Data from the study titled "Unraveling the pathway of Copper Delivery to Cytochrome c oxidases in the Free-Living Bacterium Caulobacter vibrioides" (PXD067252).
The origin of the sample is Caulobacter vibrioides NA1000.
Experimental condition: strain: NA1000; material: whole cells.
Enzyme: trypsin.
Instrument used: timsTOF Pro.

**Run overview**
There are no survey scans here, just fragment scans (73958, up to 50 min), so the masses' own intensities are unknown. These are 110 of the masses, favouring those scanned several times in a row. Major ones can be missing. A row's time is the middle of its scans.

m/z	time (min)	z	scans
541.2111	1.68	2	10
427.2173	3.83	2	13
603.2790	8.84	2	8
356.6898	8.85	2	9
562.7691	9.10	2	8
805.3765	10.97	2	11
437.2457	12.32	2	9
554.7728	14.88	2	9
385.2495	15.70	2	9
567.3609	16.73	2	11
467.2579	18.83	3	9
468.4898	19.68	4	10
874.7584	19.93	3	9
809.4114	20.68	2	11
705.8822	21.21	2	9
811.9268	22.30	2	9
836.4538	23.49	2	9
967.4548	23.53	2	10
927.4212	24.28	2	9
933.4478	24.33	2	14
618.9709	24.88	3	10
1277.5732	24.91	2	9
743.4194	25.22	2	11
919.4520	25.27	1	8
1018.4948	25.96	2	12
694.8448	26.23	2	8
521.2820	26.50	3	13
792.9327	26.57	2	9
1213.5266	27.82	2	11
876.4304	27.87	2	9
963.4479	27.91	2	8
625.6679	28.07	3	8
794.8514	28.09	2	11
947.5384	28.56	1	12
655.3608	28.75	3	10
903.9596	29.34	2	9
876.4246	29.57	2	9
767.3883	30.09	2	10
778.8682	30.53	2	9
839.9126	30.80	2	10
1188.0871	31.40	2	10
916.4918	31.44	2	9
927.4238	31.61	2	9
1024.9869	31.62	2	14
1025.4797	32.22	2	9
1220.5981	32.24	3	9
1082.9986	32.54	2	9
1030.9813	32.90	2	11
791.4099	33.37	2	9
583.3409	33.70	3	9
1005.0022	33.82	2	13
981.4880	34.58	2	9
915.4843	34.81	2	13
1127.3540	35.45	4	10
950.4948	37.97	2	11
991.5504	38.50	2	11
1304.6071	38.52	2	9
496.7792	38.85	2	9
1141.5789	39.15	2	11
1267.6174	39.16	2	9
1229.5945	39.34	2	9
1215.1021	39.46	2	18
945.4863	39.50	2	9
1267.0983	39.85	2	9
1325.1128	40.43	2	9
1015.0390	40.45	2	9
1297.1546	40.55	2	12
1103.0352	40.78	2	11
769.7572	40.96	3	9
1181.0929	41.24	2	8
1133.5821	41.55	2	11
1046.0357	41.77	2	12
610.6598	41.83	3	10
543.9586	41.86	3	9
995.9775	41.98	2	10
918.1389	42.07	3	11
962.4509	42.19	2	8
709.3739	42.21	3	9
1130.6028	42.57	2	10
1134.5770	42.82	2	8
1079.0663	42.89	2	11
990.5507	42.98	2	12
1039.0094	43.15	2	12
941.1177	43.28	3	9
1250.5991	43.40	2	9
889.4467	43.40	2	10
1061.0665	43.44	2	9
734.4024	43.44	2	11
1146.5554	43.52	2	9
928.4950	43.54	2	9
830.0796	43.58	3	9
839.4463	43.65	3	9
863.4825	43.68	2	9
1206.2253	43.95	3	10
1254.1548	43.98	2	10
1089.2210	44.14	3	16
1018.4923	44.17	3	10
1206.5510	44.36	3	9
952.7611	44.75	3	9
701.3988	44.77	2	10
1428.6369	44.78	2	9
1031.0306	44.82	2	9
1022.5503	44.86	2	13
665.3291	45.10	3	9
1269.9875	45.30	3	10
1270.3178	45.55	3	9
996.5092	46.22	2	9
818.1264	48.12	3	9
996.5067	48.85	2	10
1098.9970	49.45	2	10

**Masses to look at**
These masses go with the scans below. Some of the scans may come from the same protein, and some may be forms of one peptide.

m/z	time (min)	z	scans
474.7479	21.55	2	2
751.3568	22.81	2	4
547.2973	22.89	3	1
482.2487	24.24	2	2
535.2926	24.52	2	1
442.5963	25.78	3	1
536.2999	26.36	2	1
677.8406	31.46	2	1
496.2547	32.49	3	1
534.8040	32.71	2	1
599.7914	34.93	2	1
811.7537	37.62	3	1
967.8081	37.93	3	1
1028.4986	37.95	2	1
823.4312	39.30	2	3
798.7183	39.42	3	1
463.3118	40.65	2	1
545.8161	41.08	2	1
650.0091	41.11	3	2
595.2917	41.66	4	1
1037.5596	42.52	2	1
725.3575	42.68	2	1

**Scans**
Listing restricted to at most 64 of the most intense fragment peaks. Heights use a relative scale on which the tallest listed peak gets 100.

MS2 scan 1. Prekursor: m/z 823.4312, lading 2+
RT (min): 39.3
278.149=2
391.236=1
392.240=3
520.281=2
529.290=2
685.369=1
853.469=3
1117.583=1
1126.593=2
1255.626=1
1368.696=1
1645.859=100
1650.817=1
Top hit: MAGLRPAGVIC(+57.02)EIMK, very likely
Source protein: Multifunctional fusion protein (ribA, A0A0H3C6U2)
Annotated peaks:
278.15,y2
391.24,y3
520.28,y4
1117.58,y10
529.29,b5
853.47,b9
1126.59,b11
1255.63,b12
1368.70,b13
685.37,y12-NH3++
1645.86,prec

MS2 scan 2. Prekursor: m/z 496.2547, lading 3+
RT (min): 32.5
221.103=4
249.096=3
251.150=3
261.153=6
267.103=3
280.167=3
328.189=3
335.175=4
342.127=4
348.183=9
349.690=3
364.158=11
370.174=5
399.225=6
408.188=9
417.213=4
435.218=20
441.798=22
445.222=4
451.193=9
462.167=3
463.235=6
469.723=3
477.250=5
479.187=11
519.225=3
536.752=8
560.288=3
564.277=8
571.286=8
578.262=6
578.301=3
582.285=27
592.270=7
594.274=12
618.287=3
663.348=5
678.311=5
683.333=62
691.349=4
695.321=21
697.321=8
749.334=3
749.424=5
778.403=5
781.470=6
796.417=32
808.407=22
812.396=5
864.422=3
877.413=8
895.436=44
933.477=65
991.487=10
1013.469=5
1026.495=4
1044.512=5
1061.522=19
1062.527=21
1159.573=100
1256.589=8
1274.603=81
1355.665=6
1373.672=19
Top hit: LVDPEHLTFSSGGK, near certain
Source protein: Methane oxygenase, PmoA family (CCNA_01600, A0A0H3C711)
Annotated peaks:
261.15,y3
348.18,y4
435.22,y5
582.29,y6
683.33,y7
796.42,y8
933.48,y9
1062.53,y10
1159.57,y11
1274.60,y12
1373.67,y13
328.19,b3
691.35,b6
417.21,y5-H2O
564.28,y6-H2O
778.40,y8-H2O
1044.51,y10-H2O
571.29,y11-H2O++
1256.59,y12-H2O
1355.67,y13-H2O
663.35,a6
251.15,int. HL
342.13,int. DPE
364.16,int. PEH
479.19,int. DPEH

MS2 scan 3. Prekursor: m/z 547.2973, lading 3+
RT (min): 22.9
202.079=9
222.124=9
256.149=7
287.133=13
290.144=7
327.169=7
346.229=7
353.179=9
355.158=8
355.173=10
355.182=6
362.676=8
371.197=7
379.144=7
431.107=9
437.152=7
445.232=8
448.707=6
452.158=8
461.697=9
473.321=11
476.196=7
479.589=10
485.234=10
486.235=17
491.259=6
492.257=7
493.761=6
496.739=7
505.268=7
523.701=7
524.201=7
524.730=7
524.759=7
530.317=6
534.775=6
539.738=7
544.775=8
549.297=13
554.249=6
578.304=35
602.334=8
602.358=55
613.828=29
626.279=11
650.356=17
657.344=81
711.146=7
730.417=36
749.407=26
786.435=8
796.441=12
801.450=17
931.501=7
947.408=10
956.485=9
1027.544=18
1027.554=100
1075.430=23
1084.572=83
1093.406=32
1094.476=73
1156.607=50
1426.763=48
Top hit: AAALSAAGPEAQEAVRK, near certain
Source protein: Sodium export permease protein (CCNA_03407, A0A0H3CBI4)
Annotated peaks:
473.32,y4
602.36,y5
730.42,y6
801.45,y7
1027.55,y9
1084.57,y10
578.30,y11++
613.83,y12++
657.34,y13++
1426.76,y14
749.41,y15++
505.27,y9-H2O++
287.13,int. SAAG
355.16,int. AGPE
626.28,int. PEAQEA

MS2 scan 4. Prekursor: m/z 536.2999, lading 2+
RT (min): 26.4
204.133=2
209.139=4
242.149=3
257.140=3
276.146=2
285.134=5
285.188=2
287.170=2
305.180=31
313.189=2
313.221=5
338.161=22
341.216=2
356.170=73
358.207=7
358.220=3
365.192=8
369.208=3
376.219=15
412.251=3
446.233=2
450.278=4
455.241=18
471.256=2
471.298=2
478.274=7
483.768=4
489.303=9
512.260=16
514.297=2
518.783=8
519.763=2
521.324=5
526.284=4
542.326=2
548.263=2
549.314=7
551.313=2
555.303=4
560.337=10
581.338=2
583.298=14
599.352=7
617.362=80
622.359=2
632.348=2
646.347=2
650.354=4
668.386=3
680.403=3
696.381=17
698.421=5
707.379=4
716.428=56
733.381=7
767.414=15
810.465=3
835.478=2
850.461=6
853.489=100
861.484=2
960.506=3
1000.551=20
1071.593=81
Top hit: AFHVGALATGK, near certain
Source protein: Sodium export permease protein (CCNA_03407, A0A0H3CBI4)
Annotated peaks:
204.13,y2
305.18,y3
376.22,y4
489.30,y5
560.34,y6
617.36,y7
716.43,y8
853.49,y9
1000.55,y10
356.17,b3
455.24,b4
512.26,b5
583.30,b6
696.38,b7
767.41,b8
287.17,y3-H2O
358.21,y4-H2O
471.30,y5-H2O
542.33,y6-H2O
599.35,y7-H2O
698.42,y8-H2O
835.48,y9-H2O
338.16,b3-H2O
850.46,b9-H2O
555.30,a6
668.39,a7
1071.59,prec
242.15,int. GAL
257.14,int. FH-CO
285.13,int. FH
313.19,int. GALA
341.22,int. VGAL
365.19,int. HVGA

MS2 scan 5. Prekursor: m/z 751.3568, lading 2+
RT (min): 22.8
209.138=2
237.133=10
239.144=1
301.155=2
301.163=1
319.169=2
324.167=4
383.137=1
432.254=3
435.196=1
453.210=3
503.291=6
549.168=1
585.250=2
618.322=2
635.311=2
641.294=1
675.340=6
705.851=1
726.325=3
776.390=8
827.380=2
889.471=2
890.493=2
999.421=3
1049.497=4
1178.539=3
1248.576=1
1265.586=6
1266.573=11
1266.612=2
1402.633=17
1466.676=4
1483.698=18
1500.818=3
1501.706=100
Top hit: VHSEC(+57.02)LTGDALGSR, near certain
Source protein: Multifunctional fusion protein (ribA, A0A0H3C6U2)
Annotated peaks:
319.17,y3
432.25,y4
503.29,y5
618.32,y6
675.34,y7
776.39,y8
889.47,y9
1049.50,y10
1178.54,y11
1265.59,y12
1402.63,y13
237.13,b2
324.17,b3
453.21,b4
726.33,b6
827.38,b7
999.42,b9
301.16,y3-H2O
1248.58,y12-NH3
435.20,b4-H2O
209.14,a2
1501.71,prec

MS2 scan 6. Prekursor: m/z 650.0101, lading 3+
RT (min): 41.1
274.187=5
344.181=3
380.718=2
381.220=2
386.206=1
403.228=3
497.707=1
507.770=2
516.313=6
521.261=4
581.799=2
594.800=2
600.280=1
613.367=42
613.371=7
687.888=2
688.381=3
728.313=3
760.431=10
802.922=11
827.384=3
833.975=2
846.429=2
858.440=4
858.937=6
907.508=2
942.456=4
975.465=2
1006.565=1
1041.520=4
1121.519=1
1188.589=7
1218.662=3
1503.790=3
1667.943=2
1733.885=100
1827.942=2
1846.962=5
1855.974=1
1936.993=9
Top hit: TIETERPDVFFPIEVR, near certain
Source protein: FAD-linked oxidoreductase (CCNA_01277, A0A0H3C651)
Annotated peaks:
274.19,y2
403.23,y3
516.31,y4
613.37,y5
760.43,y6
380.72,y6++
907.51,y7
1006.57,y8
1218.66,y10
687.89,y11++
1503.79,y12
802.92,y13++
1733.89,y14
1846.96,y15
344.18,b3
942.46,b8
1041.52,b9
521.26,b9++
1188.59,b10
594.80,b10++
386.21,y3-NH3
858.44,y14-H2O++
858.94,y14-NH3++

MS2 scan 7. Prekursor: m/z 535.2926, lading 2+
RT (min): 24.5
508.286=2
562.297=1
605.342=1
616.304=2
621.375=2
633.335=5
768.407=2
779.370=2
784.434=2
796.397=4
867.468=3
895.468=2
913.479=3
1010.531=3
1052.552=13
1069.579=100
Top hit: REYLAYVR, near certain
Source protein: Sodium export permease protein (CCNA_03407, A0A0H3CBI4)
Annotated peaks:
508.29,y4
621.38,y5
784.43,y6
913.48,y7
562.30,b4
633.34,b5
796.40,b6
895.47,b7
616.30,b5-NH3
779.37,b6-NH3
605.34,a5
768.41,a6
867.47,a7
1069.58,prec

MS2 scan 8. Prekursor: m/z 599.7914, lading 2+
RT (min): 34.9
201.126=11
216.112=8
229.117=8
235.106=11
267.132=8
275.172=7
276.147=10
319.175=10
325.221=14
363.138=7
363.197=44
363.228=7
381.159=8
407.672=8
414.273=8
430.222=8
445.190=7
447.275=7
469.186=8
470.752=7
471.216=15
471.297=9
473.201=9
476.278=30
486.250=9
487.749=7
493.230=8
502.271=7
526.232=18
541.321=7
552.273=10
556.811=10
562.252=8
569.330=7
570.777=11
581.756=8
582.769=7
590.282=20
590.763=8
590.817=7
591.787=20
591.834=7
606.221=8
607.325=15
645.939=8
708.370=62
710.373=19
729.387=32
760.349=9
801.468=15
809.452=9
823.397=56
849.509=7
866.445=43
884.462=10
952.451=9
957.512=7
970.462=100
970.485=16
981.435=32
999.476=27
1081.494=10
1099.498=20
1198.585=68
Top hit: VEFDTMITSR, near certain
Source protein: Methane oxygenase, PmoA family (CCNA_01600, A0A0H3C711)
Annotated peaks:
363.20,y3
476.28,y4
607.33,y5
708.37,y6
823.40,y7
970.46,y8
1099.50,y9
229.12,b2
952.45,y8-H2O
1081.49,y9-H2O
473.20,b4-H2O
201.13,a2

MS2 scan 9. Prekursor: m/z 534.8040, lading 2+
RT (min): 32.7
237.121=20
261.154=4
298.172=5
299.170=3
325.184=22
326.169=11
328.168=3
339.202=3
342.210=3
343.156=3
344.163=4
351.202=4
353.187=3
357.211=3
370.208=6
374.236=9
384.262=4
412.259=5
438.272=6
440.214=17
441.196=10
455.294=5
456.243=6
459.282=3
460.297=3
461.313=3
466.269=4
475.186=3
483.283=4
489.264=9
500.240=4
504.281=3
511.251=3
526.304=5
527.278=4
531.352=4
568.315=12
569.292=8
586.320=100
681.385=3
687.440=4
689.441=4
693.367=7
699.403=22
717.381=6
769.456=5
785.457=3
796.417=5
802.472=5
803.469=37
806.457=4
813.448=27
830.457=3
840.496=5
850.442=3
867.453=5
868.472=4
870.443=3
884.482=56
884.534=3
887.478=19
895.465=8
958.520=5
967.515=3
Top hit: ALANLPDINK, near certain
Source protein: FAD-linked oxidoreductase (CCNA_01277, A0A0H3C651)
Annotated peaks:
261.15,y2
374.24,y3
489.26,y4
586.32,y5
699.40,y6
813.45,y7
884.48,y8
370.21,b4
483.28,b5
357.21,y3-NH3
568.32,y5-H2O
569.29,y5-NH3
681.39,y6-H2O
796.42,y7-NH3
867.45,y8-NH3
353.19,b4-NH3
466.27,b5-NH3
455.29,a5
299.17,int. LAN
325.18,int. NLP
326.17,int. LPD
440.21,int. NLPD

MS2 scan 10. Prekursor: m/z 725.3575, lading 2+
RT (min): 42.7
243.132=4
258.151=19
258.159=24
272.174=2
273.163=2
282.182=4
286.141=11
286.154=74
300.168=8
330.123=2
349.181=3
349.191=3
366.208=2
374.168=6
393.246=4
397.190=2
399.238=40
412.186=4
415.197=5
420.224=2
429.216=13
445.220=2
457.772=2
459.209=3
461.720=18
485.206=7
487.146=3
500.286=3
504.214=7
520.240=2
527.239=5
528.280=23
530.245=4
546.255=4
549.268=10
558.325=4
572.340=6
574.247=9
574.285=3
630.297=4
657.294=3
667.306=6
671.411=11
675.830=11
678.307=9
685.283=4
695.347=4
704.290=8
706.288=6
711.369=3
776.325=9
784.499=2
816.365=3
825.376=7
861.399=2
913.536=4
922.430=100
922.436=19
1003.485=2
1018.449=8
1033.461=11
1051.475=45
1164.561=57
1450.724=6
Top hit: VWLEPFEEAMAK, near certain
Source protein: FAD-linked oxidoreductase (CCNA_01277, A0A0H3C651)
Annotated peaks:
349.19,y3
420.22,y4
549.27,y5
678.31,y6
825.38,y7
922.44,y8
461.72,y8++
1051.48,y9
1164.56,y10
675.83,y11++
286.15,b2
399.24,b3
528.28,b4
1033.46,y9-H2O
667.31,y11-NH3++
258.16,a2
500.29,a4
243.13,int. LE
272.17,int. WL-CO
300.17,int. WL
374.17,int. EPF
429.22,int. WLE
574.25,int. PFEEA

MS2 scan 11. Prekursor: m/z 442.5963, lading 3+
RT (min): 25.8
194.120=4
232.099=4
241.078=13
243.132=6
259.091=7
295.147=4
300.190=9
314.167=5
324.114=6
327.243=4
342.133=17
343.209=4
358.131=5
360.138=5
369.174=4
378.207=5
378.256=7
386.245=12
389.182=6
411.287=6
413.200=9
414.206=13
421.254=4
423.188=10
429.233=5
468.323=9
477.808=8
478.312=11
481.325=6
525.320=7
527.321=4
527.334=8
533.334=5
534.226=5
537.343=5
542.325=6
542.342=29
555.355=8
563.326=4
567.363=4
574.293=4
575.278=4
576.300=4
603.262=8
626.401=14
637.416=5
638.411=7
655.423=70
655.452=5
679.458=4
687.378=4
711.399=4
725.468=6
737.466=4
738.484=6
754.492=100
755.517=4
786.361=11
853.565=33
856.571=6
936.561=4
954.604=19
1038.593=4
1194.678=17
Top hit: LEETVVIRPAAK, near certain
Source protein: Methane oxygenase, PmoA family (CCNA_01600, A0A0H3C711)
Annotated peaks:
386.25,y4
542.34,y5
655.42,y6
754.49,y7
853.57,y8
954.60,y9
477.81,y9++
542.33,y10++
243.13,b2
525.32,y5-NH3
638.41,y6-NH3
737.47,y7-NH3
533.33,y10-H2O++
1194.68,y11-H2O
259.09,int. EE
300.19,int. TVV
360.14,int. EET
429.23,int. ETVV

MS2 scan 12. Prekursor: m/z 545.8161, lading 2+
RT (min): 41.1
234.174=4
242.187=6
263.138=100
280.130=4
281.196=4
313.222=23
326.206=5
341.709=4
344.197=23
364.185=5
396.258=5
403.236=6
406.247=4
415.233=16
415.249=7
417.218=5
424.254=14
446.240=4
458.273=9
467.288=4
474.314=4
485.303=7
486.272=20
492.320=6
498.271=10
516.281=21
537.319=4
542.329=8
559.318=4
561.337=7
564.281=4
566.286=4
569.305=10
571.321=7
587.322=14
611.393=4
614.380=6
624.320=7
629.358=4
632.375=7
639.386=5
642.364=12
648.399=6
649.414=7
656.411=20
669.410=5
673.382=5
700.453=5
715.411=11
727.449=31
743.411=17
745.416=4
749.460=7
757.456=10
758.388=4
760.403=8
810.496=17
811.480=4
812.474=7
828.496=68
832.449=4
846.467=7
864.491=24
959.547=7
Top hit: no peptide assigned

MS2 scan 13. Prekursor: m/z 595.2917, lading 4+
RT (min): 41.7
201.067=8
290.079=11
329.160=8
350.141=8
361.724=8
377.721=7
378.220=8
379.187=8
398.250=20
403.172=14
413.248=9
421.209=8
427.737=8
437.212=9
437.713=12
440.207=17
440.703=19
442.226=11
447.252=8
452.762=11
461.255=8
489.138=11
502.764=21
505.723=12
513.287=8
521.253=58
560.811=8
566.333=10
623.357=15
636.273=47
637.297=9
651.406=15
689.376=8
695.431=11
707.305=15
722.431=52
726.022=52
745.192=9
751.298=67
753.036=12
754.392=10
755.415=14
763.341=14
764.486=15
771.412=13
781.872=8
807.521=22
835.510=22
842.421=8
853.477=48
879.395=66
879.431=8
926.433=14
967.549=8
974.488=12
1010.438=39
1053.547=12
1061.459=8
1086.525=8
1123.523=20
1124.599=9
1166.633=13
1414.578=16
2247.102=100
Against scan 1, this peptide measures about 732.29 Da heavier. The peaks in common include that scan's b9. Shifted by that mass: scan 1's y2 to 1010.44 (y9 here), y3 to 1123.52 (y10 here).
Top hit: MAGLRPAGVIC(+57.02)EIMKDDGSMAR, very likely
Source protein: Multifunctional fusion protein (ribA, A0A0H3C6U2)
Annotated peaks:
521.25,y5
636.27,y6
751.30,y7
879.40,y8
440.21,y8++
1010.44,y9
505.72,y9++
1123.52,y10
763.34,y13++
726.02,y20+++
2247.10,y21
754.39,b8
853.48,b9
290.08,int. C(+57.02)E
398.25,int. AGLR

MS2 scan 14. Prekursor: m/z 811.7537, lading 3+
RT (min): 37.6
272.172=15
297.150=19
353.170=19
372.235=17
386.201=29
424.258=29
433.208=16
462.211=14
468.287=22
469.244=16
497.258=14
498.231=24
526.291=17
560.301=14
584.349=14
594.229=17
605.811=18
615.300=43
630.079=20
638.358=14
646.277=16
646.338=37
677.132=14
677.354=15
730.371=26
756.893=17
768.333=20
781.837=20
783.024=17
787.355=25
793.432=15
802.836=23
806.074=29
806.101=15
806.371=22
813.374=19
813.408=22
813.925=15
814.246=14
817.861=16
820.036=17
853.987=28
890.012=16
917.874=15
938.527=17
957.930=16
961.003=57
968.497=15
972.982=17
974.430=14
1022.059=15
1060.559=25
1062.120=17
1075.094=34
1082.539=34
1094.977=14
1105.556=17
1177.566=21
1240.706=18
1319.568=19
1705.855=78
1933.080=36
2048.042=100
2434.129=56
Top hit: not identified

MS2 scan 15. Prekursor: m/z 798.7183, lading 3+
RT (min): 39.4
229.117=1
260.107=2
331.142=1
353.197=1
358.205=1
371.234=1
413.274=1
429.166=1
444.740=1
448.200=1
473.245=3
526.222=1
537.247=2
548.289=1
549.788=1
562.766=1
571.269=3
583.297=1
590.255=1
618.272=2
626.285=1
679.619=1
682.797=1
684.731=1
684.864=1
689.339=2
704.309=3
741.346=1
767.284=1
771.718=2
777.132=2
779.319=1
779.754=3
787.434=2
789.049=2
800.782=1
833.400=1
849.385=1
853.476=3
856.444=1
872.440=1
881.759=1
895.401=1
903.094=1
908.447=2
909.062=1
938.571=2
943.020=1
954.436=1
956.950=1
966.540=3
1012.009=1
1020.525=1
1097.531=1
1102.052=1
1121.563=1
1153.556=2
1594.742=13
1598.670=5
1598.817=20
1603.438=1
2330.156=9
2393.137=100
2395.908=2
Relative to scan 13, the neutral mass is about 16.00 Da heavier. Recurring here: that scan's b9. Moved by the same mass, divided by the ion's charge: scan 13's y5 to 537.25, y7 to 767.28, y8 to 895.40, y8++ to 448.20.
Top hit: MAGLRPAGVIC(+57.02)EIMKDDGSM(+15.99)AR, very likely
Source protein: Multifunctional fusion protein (ribA, A0A0H3C6U2)
Annotated peaks:
537.25,y5
767.28,y7
895.40,y8
448.20,y8++
849.39,y15++
260.11,b3
853.48,b9
966.54,b10
684.86,b13++
473.25,y5-CH4SO

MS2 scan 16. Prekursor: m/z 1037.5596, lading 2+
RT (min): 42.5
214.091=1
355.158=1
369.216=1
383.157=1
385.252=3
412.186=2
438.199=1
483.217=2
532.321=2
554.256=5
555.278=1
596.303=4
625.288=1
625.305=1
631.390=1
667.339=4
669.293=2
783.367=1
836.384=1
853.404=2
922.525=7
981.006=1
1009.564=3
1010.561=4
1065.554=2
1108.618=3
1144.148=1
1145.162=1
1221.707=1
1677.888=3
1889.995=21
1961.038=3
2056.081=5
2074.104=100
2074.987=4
Top hit: IAPDAQAADLVSPGHVFPLR, near certain
Source protein: Multifunctional fusion protein (ribA, A0A0H3C6U2)
Annotated peaks:
385.25,y3
532.32,y4
631.39,y5
922.53,y8
1009.56,y9
1108.62,y10
1221.71,y11
1677.89,y16
1890.00,y18
1961.04,y19
981.01,y19++
596.30,b6
667.34,b7
853.40,b9
1065.55,b11
836.38,b9-NH3
2074.10,prec
355.16,int. APDA
483.22,int. PDAQA
554.26,int. PDAQAA

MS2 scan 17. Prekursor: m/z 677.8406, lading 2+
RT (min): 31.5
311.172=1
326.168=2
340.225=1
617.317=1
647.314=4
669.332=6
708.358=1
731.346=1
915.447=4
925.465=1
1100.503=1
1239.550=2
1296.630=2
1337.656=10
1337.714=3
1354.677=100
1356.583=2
Top hit: RVEFDTMITSR, toss-up
Source protein: Methane oxygenase, PmoA family (CCNA_01600, A0A0H3C711), if the peptide is right
Annotated peaks:
708.36,y6
647.31,b5
731.35,b6-NH3
669.33,prec-NH3++
1354.68,prec

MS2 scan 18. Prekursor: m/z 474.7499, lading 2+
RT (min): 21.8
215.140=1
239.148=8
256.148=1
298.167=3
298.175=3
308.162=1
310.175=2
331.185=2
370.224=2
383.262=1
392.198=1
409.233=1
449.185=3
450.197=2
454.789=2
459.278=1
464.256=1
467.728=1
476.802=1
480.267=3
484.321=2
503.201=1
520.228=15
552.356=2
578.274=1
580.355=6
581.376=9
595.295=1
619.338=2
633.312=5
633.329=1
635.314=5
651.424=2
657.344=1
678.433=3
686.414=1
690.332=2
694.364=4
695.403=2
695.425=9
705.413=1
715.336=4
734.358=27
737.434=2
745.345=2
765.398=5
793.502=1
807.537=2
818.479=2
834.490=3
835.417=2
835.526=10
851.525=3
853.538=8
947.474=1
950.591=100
Top hit: TLTIAC(+57.02)NR, near certain
Source protein: DUF2948 domain-containing protein (CCNA_02434, A0A0H3CAM6)
Annotated peaks:
449.19,y3
520.23,y4
633.31,y5
734.36,y6
215.14,b2
503.20,y4-NH3
298.18,b3-H2O

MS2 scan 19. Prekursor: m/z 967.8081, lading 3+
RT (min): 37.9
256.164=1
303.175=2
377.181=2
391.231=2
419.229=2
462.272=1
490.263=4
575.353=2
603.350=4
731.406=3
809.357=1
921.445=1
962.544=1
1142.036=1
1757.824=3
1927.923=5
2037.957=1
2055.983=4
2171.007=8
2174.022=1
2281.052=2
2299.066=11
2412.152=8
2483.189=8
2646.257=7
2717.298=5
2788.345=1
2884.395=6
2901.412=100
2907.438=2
Top hit: IAAYALQDQGLDTVQANHALGFADDQR, very likely
Source protein: Multifunctional fusion protein (ribA, A0A0H3C6U2)
Annotated peaks:
303.18,y2
921.45,y8
1757.82,y16
1927.92,y18
2055.98,y19
2171.01,y20
2299.07,y21
2412.15,y22
2483.19,y23
2646.26,y24
2717.30,y25
2788.35,y26
256.16,b3
419.23,b4
490.26,b5
603.35,b6
731.41,b7
2037.96,y19-H2O
2281.05,y21-H2O
391.23,a4
462.27,a5
575.35,a6
2901.41,prec
377.18,int. AAYA

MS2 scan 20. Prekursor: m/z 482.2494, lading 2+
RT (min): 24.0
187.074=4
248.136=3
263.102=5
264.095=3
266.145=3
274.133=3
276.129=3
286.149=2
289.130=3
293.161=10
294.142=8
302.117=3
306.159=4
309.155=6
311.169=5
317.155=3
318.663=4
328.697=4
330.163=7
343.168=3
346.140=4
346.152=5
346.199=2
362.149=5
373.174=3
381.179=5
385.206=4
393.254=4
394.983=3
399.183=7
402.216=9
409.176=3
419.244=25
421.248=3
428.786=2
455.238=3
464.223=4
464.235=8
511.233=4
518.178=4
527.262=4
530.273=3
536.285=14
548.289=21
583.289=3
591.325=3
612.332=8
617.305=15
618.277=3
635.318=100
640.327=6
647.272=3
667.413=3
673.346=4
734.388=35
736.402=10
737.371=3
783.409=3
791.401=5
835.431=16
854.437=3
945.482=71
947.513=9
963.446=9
Top hit: QTVSEIMR, near certain
Source protein: Sodium export permease protein (CCNA_03407, A0A0H3CBI4)
Annotated peaks:
306.16,y2
419.24,y3
548.29,y4
635.32,y5
734.39,y6
835.43,y7
289.13,y2-NH3
402.22,y3-NH3
530.27,y4-H2O
617.31,y5-H2O
309.16,y5-H2O++
311.17,b3-H2O
640.33,b6-H2O

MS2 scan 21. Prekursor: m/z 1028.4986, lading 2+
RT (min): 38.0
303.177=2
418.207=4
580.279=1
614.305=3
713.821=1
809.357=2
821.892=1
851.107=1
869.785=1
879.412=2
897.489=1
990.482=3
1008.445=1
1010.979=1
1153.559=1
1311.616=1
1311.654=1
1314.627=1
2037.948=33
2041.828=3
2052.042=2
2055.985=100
Top hit: QGLDTVQANHALGFADDQR, very likely
Source protein: Multifunctional fusion protein (ribA, A0A0H3C6U2)
Annotated peaks:
303.18,y2
418.21,y3
1314.63,y12
821.89,y15++
879.41,y16++
614.31,b6
2055.99,prec

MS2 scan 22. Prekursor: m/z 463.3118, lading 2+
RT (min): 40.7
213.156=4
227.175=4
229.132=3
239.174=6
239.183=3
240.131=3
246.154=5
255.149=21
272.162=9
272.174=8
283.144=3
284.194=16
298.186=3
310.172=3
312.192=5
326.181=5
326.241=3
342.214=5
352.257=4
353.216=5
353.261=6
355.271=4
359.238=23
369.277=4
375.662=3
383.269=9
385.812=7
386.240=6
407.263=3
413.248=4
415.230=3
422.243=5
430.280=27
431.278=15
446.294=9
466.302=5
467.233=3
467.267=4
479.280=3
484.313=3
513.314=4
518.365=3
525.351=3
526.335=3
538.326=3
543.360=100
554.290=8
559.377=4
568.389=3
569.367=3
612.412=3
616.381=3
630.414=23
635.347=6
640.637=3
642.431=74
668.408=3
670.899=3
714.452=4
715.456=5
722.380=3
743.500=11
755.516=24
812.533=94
Top hit: IGLVLALAR, near certain
Source protein: Peptidoglycan glycosyltransferase MrdB (rodA, A0A0H3C9W3)
Annotated peaks:
246.15,y2
359.24,y3
430.28,y4
543.36,y5
642.43,y6
755.52,y7
812.53,y8
284.19,b3
383.27,b4
229.13,y2-NH3
342.21,y3-NH3
413.25,y4-NH3
526.34,y5-NH3
355.27,a4
326.24,int. LVL

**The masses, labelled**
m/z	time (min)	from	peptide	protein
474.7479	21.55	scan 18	TLTIAC(+57.02)NR	DUF2948 domain-containing protein (A0A0H3CAM6)
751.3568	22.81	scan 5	VHSEC(+57.02)LTGDALGSR	ribA
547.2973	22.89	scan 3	AAALSAAGPEAQEAVRK	Sodium export permease protein (A0A0H3CBI4)
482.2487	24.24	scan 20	QTVSEIMR	Sodium export permease protein (A0A0H3CBI4)
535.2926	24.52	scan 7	REYLAYVR	Sodium export permease protein (A0A0H3CBI4)
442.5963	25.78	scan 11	LEETVVIRPAAK	Methane oxygenase, PmoA family (A0A0H3C711)
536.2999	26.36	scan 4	AFHVGALATGK	Sodium export permease protein (A0A0H3CBI4)
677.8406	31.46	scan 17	RVEFDTMITSR (uncertain)	Methane oxygenase, PmoA family (A0A0H3C711), if the peptide is right
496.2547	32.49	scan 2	LVDPEHLTFSSGGK	Methane oxygenase, PmoA family (A0A0H3C711)
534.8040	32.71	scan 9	ALANLPDINK	FAD-linked oxidoreductase (A0A0H3C651)
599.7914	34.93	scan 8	VEFDTMITSR	Methane oxygenase, PmoA family (A0A0H3C711)
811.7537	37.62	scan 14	no label	-
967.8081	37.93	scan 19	IAAYALQDQGLDTVQANHALGFADDQR	ribA
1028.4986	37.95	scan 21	QGLDTVQANHALGFADDQR	ribA
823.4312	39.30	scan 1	MAGLRPAGVIC(+57.02)EIMK	ribA
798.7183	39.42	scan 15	MAGLRPAGVIC(+57.02)EIMKDDGSM(+15.99)AR	ribA
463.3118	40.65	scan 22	IGLVLALAR	rodA
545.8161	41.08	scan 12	no label	-
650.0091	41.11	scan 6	TIETERPDVFFPIEVR	FAD-linked oxidoreductase (A0A0H3C651)
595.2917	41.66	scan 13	MAGLRPAGVIC(+57.02)EIMKDDGSMAR	ribA
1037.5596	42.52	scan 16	IAPDAQAADLVSPGHVFPLR	ribA
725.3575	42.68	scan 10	VWLEPFEEAMAK	FAD-linked oxidoreductase (A0A0H3C651)

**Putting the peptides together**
- Scans 1, 5, 13, 15, 16, 19 and 21: 6 peptides of Multifunctional fusion protein (ribA, A0A0H3C6U2). These scans cover residues 110-129, 151-172, 251-264 and 304-330 of its 400 residues.
- Scans 2, 8 and 11: 3 peptides of Methane oxygenase, PmoA family (CCNA_01600, A0A0H3C711). These scans cover residues 171-180, 202-215 and 288-299 of its 302 residues. Scan 17 may belong here too.
- Scans 3, 4, 7 and 20: 4 peptides of Sodium export permease protein (CCNA_03407, A0A0H3CBI4). These scans cover residues 10-17, 83-99, 195-202 and 450-460 of its 476 residues.
- Scans 6, 9 and 10: 3 peptides of FAD-linked oxidoreductase (CCNA_01277, A0A0H3C651). These scans cover residues 141-150, 229-240 and 357-372 of its 468 residues.